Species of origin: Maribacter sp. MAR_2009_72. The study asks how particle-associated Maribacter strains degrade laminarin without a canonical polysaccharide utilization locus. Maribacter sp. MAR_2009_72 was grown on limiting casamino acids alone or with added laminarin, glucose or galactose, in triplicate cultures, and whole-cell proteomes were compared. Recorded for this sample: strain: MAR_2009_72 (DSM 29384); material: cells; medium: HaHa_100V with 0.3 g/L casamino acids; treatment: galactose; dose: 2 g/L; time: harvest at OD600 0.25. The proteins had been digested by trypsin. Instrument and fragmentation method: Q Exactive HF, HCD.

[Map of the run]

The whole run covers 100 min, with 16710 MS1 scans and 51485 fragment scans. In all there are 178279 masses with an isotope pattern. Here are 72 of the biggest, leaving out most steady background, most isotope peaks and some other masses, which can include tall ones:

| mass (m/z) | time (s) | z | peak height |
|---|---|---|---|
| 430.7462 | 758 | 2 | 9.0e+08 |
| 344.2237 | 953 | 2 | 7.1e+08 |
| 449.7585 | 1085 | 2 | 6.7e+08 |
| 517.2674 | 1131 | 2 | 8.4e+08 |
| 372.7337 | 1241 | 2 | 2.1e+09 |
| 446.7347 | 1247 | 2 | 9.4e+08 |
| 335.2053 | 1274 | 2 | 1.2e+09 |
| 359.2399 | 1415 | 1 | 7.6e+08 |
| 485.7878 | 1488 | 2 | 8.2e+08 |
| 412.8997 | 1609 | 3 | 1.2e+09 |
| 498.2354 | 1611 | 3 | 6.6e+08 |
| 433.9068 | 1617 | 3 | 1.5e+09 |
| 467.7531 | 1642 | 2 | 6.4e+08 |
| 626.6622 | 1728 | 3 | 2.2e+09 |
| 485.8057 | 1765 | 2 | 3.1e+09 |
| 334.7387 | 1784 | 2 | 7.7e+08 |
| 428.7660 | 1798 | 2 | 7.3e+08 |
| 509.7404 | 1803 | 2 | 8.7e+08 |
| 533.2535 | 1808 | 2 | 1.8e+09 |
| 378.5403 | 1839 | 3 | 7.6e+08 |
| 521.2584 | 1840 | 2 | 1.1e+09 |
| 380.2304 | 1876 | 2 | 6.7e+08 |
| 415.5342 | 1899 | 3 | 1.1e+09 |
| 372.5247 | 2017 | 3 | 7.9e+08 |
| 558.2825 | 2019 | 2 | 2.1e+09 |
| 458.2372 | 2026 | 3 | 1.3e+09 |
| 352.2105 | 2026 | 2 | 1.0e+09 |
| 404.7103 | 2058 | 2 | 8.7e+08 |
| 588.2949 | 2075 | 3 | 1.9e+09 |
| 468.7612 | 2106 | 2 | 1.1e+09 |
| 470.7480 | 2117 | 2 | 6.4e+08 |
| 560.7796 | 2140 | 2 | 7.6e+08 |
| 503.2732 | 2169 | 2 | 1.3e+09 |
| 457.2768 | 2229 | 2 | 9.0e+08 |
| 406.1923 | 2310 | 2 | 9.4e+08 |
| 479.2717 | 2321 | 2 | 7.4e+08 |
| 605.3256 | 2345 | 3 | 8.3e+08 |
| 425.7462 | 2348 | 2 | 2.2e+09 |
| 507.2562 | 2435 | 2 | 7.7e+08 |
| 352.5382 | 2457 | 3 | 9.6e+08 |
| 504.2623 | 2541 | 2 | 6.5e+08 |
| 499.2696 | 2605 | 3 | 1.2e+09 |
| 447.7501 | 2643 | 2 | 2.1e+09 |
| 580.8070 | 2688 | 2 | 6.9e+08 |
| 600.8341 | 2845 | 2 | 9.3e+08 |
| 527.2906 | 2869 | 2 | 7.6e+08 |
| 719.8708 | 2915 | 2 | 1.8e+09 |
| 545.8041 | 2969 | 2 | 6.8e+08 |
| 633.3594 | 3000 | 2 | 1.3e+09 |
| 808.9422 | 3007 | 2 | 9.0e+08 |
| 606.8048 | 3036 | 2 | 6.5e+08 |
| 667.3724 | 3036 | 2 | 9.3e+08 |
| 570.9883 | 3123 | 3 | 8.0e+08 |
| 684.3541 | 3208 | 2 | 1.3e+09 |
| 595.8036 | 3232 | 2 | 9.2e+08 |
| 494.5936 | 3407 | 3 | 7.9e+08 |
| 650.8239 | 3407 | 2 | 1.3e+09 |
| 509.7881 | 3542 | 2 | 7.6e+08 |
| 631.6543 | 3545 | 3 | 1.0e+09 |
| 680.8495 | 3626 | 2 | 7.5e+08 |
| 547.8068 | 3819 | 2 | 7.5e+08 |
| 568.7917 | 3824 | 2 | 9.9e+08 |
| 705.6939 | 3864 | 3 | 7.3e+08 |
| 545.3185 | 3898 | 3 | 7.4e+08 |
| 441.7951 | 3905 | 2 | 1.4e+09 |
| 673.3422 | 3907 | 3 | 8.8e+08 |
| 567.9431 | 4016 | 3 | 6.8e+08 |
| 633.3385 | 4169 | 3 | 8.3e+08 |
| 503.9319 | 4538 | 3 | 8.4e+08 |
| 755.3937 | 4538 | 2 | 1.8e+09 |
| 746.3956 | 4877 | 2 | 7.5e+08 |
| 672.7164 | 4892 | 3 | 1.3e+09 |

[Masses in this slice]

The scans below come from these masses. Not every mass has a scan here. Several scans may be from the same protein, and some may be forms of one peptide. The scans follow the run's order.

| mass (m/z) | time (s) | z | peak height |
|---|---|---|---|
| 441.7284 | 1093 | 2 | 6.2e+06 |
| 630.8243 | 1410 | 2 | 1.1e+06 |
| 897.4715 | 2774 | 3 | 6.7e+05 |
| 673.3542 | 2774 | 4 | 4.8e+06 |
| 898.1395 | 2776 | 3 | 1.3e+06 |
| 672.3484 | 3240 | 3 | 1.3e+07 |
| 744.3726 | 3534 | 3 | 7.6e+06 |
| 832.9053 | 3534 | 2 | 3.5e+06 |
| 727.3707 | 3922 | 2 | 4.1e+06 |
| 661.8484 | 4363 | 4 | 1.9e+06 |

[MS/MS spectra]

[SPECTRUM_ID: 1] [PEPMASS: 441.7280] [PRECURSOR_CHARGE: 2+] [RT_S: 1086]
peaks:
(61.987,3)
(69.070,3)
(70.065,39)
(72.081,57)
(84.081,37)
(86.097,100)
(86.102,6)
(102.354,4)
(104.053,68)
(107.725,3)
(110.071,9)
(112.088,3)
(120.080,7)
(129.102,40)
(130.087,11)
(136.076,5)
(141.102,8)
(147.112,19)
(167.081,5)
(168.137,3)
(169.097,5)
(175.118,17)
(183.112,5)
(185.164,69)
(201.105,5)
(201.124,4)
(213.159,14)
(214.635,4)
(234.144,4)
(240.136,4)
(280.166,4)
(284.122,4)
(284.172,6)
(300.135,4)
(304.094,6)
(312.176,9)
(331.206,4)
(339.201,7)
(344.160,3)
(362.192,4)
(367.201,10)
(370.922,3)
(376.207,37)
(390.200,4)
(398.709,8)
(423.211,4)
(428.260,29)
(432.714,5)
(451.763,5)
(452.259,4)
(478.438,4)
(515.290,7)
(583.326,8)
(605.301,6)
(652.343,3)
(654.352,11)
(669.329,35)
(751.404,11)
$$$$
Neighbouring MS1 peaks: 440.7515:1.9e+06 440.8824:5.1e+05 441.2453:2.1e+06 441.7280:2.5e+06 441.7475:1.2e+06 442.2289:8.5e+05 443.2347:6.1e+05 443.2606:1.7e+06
Plausible peptides: {"MPADLAHK": "95%"}
Peak identities: 147.112 -> y1 +K | 284.172 -> y2 +H | 583.326 -> y5 +DLA | 654.352 -> y6 +A | 751.404 -> y7 +P | 376.207 -> y7++ | 300.135 -> b3 +MPA | 129.102 -> y1-H2O | 130.087 -> y1-NH3 | 367.201 -> y7-H2O++ | 201.105 -> a2 | 141.102 -> internal PA-CO | 169.097 -> internal PA | 284.122 -> internal PAD | 605.301 -> internal PADLAH | 70.065 -> immonium P | 84.081 -> immonium K-NH3 | 86.097 -> immonium L/I | 104.053 -> immonium M | 110.071 -> immonium H

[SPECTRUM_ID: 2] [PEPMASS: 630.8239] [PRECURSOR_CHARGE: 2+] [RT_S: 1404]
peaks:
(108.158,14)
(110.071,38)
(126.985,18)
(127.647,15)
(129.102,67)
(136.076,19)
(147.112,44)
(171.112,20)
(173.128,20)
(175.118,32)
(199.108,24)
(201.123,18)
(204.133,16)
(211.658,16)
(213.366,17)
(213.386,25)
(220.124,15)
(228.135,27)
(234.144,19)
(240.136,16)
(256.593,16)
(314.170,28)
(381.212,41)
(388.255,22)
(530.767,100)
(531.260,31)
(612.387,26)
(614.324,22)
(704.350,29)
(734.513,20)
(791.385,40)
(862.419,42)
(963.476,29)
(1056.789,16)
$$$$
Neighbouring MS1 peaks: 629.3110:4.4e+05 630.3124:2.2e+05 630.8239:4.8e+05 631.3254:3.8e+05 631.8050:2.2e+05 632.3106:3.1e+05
Plausible peptides: {"LSPTASGGNLSEK": "98%"}
Peak identities: 147.112 -> y1 +K | 704.350 -> y7 | 791.385 -> y8 +S | 862.419 -> y9 +A | 963.476 -> y10 +T | 530.767 -> y11++ +P | 201.123 -> b2 +LS | 614.324 -> b7 | 129.102 -> y1-H2O | 381.212 -> b4-H2O | 173.128 -> a2 | 171.112 -> internal PT-CO | 199.108 -> internal PT | 228.135 -> internal NL

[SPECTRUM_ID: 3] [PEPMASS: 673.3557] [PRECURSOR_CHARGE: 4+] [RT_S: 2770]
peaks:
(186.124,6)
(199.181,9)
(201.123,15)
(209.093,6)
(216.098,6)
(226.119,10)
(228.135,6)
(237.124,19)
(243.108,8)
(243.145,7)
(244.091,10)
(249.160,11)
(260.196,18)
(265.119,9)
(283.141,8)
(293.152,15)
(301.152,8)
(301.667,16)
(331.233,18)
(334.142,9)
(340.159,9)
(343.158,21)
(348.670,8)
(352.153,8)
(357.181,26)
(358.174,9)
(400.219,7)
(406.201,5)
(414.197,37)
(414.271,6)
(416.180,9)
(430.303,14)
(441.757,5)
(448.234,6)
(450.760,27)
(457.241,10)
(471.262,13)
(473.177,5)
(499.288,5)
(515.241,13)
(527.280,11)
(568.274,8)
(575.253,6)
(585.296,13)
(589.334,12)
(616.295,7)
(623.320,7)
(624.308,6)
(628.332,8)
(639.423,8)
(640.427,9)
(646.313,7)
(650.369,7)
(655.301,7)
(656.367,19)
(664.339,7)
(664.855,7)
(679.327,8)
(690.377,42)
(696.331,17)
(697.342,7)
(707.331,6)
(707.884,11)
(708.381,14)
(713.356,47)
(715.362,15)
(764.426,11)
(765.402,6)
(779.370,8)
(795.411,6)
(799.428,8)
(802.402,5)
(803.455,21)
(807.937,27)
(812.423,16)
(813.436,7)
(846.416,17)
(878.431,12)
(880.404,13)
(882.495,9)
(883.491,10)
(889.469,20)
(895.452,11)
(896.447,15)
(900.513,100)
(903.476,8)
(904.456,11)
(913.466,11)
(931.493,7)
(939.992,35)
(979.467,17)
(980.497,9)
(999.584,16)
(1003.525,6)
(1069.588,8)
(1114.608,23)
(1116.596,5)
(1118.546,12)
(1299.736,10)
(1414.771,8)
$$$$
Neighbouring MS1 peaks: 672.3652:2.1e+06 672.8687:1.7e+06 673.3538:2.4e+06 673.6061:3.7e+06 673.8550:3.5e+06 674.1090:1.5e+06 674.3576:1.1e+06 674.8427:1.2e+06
Plausible peptides: {"NKDINQVTYSIDGKDVPLTNNTIK": "99%"}
Peak identities: 260.196 -> y2 +IK | 589.334 -> y5 +NNT | 690.377 -> y6 +T | 803.455 -> y7 +L | 900.513 -> y8 +P | 450.760 -> y8++ | 999.584 -> y9 +V | 1114.608 -> y10 +D | 1299.736 -> y12 +GK | 650.369 -> y12++ | 1414.771 -> y13 +D | 707.884 -> y13++ | 764.426 -> y14++ +I | 807.937 -> y15++ +S | 889.469 -> y16++ +Y | 939.992 -> y17++ +T | 243.145 -> b2 +NK | 358.174 -> b3 +D | 471.262 -> b4 +I | 585.296 -> b5 +N | 293.152 -> b5++ | 713.356 -> b6 +Q | 357.181 -> b6++ | 812.423 -> b7 +V | 913.466 -> b8 +T | 457.241 -> b8++ | 846.416 -> b15++ | 882.495 -> y8-H2O | 883.491 -> y8-NH3 | 441.757 -> y8-H2O++ | 799.428 -> y15-NH3++ | 931.493 -> y17-NH3++ | 226.119 -> b2-NH3 | 340.159 -> b3-H2O | 568.274 -> b5-NH3 | 348.670 -> b6-NH3++ | 795.411 -> b7-NH3 | 895.452 -> b8-H2O | 896.447 -> b8-NH3 | 448.234 -> b8-H2O++ | 186.124 -> internal GK | 201.123 -> internal VT | 216.098 -> internal TN | 228.135 -> internal IN | 237.124 -> internal TY-CO | 243.108 -> internal NQ | 265.119 -> internal TY | 301.152 -> internal DGK | 343.158 -> internal DIN | 400.219 -> internal GKDV | 416.180 -> internal DGKD | 708.381 -> y13++ iso1

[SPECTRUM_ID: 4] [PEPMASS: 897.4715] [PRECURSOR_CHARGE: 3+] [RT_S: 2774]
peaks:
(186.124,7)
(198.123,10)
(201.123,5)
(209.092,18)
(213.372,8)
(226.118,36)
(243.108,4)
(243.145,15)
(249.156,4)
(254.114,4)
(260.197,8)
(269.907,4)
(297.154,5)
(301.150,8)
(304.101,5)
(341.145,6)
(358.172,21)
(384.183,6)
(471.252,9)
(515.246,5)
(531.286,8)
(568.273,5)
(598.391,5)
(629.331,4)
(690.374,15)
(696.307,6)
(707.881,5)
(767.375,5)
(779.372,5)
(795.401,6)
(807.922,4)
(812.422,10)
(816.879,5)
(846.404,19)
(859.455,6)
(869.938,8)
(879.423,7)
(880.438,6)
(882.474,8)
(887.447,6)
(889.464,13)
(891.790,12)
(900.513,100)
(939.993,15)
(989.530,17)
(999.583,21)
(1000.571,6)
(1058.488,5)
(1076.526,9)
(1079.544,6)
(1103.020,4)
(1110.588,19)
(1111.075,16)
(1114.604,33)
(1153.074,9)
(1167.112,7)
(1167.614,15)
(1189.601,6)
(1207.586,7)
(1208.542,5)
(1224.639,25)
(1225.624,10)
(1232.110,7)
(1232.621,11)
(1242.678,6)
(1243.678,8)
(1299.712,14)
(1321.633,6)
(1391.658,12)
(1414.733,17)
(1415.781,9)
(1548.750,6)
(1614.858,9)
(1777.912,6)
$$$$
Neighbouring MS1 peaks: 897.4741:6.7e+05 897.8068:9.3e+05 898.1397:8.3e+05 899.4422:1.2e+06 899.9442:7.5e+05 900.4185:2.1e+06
The same neutral mass as scan 3, at another charge and at about the same time. The peaks in common include that scan's y8, y9, y10, y12, y13++, y15++, y16++ and y17++.
Plausible peptides: {"NKDINQVTYSIDGKDVPLTNNTIK": "99%"}
Peak identities: 260.197 -> y2 +IK | 690.374 -> y6 | 900.513 -> y8 +PL | 999.583 -> y9 +V | 1114.604 -> y10 +D | 1242.678 -> y11 +K | 1299.712 -> y12 +G | 1414.733 -> y13 +D | 707.881 -> y13++ | 1614.858 -> y15 +SI | 807.922 -> y15++ | 1777.912 -> y16 +Y | 889.464 -> y16++ | 939.993 -> y17++ +T | 989.530 -> y18++ +V | 1110.588 -> y20++ +NQ | 1167.112 -> y21++ +I | 1224.639 -> y22++ +D | 859.455 -> y23+++ +K | 243.145 -> b2 +NK | 358.172 -> b3 +D | 471.252 -> b4 +I | 812.422 -> b7 +NQV | 1076.526 -> b9 +TY | 1391.658 -> b12 +SID | 846.404 -> b15++ +GKD | 226.118 -> b2-NH3 | 341.145 -> b3-NH3 | 568.273 -> b5-NH3 | 795.401 -> b7-NH3 | 887.447 -> b16-NH3++ | 1207.586 -> b22-NH3++ | 891.790 -> precursor-NH3+++ | 186.124 -> internal GK | 201.123 -> internal VT | 243.108 -> internal NQ | 301.150 -> internal DGK | 1167.614 -> y21++ iso1 | 1243.678 -> y11 iso1

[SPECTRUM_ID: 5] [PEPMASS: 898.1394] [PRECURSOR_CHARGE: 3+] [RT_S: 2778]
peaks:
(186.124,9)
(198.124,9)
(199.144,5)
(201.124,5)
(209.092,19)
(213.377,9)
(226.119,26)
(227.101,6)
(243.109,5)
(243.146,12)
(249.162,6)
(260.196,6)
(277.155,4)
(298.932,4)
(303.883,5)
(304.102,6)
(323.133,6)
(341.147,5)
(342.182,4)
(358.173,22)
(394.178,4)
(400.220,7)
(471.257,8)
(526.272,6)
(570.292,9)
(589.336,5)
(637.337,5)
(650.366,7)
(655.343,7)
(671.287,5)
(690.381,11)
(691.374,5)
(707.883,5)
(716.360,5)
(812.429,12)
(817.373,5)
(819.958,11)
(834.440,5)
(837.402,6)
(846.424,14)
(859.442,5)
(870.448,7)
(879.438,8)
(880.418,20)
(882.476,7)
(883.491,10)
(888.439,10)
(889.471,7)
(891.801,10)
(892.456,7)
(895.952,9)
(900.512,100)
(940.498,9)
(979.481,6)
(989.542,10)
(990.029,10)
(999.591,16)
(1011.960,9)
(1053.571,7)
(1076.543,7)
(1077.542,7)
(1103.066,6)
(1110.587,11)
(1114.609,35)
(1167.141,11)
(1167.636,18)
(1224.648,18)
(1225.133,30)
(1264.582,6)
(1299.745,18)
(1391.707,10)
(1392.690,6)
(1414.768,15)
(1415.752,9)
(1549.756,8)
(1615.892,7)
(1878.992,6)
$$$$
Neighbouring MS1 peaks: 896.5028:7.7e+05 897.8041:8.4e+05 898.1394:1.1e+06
Plausible peptides: {"NKDINQVTYSIDGKDVPLTNNTIK at M+2": "99%"}
Peak identities: 260.196 -> y2 +IK | 589.336 -> y5 +NNT | 690.381 -> y6 +T | 900.512 -> y8 +PL | 999.591 -> y9 +V | 1114.609 -> y10 +D | 1299.745 -> y12 +GK | 650.366 -> y12++ | 1414.768 -> y13 +D | 707.883 -> y13++ | 889.471 -> y16++ +YSI | 1878.992 -> y17 +T | 989.542 -> y18++ +V | 1053.571 -> y19++ +Q | 1110.587 -> y20++ +N | 1167.141 -> y21++ +I | 1224.648 -> y22++ +D | 243.146 -> b2 +NK | 358.173 -> b3 +D | 471.257 -> b4 +I | 812.429 -> b7 +NQV | 1076.543 -> b9 +TY | 1391.707 -> b12 +SID | 846.424 -> b15++ +GKD | 895.952 -> b16++ +V | 883.491 -> y8-NH3 | 226.119 -> b2-NH3 | 341.147 -> b3-NH3 | 837.402 -> b15-H2O++ | 891.801 -> precursor-NH3+++ | 186.124 -> internal GK | 201.124 -> internal VT | 243.109 -> internal NQ | 342.182 -> internal NQV | 400.220 -> internal GKDV | 1077.542 -> b9 iso1 | 1167.636 -> y21++ iso1

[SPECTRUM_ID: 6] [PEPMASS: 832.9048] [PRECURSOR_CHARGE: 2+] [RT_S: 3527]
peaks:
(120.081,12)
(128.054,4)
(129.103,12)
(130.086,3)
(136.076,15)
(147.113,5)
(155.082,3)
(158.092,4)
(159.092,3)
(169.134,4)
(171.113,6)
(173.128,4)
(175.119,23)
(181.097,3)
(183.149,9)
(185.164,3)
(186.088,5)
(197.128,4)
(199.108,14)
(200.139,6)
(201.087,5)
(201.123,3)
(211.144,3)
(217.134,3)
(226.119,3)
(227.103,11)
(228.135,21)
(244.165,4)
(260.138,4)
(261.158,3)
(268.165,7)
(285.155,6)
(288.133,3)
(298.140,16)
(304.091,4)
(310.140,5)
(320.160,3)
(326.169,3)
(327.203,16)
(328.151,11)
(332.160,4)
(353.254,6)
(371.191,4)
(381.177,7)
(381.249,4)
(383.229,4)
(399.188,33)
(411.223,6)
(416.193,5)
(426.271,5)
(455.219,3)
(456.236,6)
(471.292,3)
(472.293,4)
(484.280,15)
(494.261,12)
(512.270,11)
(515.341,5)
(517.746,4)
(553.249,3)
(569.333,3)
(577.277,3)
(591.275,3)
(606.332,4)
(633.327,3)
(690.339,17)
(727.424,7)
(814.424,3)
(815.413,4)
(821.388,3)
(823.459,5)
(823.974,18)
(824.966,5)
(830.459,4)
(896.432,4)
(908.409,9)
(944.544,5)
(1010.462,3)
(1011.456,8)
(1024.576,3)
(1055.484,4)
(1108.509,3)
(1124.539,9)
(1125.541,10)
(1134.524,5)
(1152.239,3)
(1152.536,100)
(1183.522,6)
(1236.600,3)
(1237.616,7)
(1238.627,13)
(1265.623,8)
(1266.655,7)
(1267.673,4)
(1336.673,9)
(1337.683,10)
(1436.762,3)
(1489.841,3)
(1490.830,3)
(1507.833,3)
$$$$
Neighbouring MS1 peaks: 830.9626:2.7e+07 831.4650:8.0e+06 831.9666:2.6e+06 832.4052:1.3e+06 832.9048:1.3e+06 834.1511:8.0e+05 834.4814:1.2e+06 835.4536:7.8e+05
Plausible peptides: {"TPEALPFSMPTTTDR at M+1": "99%"}
Peak identities: 175.119 -> y1 +R | 690.339 -> y6 | 821.388 -> y7 +M | 908.409 -> y8 +S | 1055.484 -> y9 +F | 1152.536 -> y10 +P | 1265.623 -> y11 +L | 199.108 -> b2 +TP | 328.151 -> b3 +E | 399.188 -> b4 +A | 512.270 -> b5 +L | 158.092 -> y1-NH3 | 1134.524 -> y10-H2O | 181.097 -> b2-H2O | 310.140 -> b3-H2O | 381.177 -> b4-H2O | 494.261 -> b5-H2O | 171.113 -> a2 | 371.191 -> a4 | 484.280 -> a5 | 298.140 -> internal PEA | 332.160 -> internal PFS | 411.223 -> internal PEAL | 120.081 -> immonium F

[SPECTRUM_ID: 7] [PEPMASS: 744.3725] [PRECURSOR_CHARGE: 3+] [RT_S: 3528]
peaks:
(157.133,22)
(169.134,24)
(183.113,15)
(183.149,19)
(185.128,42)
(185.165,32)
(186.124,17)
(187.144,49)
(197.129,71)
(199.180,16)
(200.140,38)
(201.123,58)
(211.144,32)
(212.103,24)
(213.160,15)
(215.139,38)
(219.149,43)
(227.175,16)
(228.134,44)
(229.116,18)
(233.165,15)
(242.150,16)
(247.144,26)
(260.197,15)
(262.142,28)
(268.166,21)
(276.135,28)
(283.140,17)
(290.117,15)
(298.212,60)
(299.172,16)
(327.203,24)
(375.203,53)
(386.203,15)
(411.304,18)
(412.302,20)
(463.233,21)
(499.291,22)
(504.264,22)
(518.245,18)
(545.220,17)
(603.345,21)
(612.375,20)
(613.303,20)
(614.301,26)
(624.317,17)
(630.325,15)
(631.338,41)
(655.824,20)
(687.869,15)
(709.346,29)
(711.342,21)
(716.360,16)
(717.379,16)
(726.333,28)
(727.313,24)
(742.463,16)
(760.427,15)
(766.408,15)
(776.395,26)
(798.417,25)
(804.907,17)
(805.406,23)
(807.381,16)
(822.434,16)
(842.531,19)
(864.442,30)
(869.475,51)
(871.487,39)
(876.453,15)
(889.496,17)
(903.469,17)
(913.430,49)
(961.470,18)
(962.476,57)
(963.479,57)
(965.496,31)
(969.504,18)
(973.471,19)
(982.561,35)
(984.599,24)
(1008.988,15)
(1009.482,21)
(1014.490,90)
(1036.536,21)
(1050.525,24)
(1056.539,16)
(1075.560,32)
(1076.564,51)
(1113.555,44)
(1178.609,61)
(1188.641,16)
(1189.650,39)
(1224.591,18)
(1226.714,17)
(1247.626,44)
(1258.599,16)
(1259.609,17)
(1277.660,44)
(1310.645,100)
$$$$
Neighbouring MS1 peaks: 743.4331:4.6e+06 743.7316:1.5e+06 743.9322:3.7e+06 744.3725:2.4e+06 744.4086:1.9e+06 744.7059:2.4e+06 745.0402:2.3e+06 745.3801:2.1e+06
Plausible peptides: {"LTASSYGLQPYHFYVIEDK": "99%"}
Peak identities: 262.142 -> y2 +DK | 504.264 -> y4 +IE | 1050.525 -> y8 | 1310.645 -> y10 +PY | 655.824 -> y10++ | 776.395 -> y12++ +LQ | 804.907 -> y13++ +G | 973.471 -> y16++ +SSY | 1008.988 -> y17++ +A | 215.139 -> b2 +LT | 711.342 -> y11-NH3++ | 197.129 -> b2-H2O | 268.166 -> b3-H2O | 187.144 -> a2 | 805.406 -> y13++ iso1 | 1009.482 -> y17++ iso1

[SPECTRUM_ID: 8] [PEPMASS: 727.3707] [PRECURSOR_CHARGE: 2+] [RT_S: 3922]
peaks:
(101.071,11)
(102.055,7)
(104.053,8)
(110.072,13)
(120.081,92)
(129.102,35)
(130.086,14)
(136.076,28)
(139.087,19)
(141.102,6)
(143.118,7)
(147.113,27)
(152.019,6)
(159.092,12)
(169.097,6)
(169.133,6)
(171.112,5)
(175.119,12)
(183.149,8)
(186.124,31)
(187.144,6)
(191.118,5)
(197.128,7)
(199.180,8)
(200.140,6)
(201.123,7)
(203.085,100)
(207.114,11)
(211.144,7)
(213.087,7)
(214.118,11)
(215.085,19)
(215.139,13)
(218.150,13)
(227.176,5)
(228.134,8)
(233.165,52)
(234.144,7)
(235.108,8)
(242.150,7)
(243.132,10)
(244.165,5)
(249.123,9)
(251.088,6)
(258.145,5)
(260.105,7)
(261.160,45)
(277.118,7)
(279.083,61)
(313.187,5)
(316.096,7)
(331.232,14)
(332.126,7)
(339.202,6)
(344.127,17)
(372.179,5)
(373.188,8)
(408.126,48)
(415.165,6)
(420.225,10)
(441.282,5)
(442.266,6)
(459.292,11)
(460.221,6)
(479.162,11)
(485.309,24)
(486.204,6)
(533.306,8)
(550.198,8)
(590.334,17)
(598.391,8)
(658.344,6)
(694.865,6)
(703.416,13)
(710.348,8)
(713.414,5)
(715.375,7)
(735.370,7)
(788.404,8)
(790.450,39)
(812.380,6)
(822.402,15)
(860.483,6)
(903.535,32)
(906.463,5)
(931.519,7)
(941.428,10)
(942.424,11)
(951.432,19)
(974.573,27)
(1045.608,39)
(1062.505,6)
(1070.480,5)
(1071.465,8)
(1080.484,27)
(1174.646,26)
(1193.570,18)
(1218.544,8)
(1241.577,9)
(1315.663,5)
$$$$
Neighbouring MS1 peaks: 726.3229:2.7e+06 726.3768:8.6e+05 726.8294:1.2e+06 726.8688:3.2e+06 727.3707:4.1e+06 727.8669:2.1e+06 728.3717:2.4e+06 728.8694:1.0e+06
Plausible peptides: {"LFIEESSDLWSK": "90%"}
Peak identities: 147.113 -> y1 +K | 234.144 -> y2 +S | 420.225 -> y3 +W | 533.306 -> y4 +L | 735.370 -> y6 +SD | 822.402 -> y7 +S | 951.432 -> y8 +E | 1080.484 -> y9 +E | 1193.570 -> y10 +I | 261.160 -> b2 +LF | 129.102 -> y1-H2O | 130.086 -> y1-NH3 | 233.165 -> a2 | 372.179 -> internal IEE | 102.055 -> immonium E | 120.081 -> immonium F | 159.092 -> immonium W
Probably co-isolated: M(ox)MEAALSLMQLAK, charge 2, m/z 726.87; its peaks: 218.150 -> y2 | 279.083 -> b2 | 331.232 -> y3 | 408.126 -> b3 | 459.292 -> y4 | 479.162 -> b4 | 550.198 -> b5 | 590.334 -> y5 | 703.416 -> y6 | 790.450 -> y7 | 903.535 -> y8 | 974.573 -> y9 | 1045.608 -> y10 | 1174.646 -> y11

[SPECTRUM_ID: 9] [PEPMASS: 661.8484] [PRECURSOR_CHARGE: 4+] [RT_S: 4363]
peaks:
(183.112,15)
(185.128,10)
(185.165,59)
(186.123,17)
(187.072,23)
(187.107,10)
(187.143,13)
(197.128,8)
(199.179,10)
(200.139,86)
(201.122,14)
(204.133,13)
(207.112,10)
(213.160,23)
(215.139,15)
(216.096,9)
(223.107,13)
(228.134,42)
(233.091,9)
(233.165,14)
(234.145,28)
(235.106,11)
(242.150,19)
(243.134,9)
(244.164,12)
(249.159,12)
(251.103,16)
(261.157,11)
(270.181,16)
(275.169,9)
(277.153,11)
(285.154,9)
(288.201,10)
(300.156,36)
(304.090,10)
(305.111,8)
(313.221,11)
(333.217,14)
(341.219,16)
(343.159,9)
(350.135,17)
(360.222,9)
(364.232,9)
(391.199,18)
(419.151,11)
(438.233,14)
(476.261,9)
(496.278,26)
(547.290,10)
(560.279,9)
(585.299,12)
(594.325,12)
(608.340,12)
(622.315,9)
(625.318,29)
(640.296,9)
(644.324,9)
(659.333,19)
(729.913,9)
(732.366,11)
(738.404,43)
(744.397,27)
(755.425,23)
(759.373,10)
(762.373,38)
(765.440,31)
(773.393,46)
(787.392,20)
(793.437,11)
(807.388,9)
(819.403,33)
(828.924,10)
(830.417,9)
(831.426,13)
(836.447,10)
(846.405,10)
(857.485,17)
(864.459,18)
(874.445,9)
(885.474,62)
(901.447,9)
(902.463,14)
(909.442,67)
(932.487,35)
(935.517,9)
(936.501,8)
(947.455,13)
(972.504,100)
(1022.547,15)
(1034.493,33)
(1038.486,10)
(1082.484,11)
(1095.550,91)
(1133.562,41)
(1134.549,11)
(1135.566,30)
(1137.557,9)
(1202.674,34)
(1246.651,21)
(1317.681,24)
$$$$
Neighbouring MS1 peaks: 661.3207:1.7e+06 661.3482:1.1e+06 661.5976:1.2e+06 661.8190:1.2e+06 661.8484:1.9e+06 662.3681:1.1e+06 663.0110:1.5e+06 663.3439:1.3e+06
Plausible peptides: unknown

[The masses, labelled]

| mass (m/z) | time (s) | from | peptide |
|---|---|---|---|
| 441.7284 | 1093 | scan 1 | MPADLAHK |
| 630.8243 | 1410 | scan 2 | LSPTASGGNLSEK |
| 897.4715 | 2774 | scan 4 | NKDINQVTYSIDGKDVPLTNNTIK |
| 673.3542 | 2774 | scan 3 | NKDINQVTYSIDGKDVPLTNNTIK |
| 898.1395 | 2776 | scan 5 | NKDINQVTYSIDGKDVPLTNNTIK at M+2 |
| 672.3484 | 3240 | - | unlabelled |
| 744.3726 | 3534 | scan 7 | LTASSYGLQPYHFYVIEDK |
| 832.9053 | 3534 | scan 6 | TPEALPFSMPTTTDR at M+1 |
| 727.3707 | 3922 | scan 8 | LFIEESSDLWSK |
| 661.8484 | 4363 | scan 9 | unlabelled |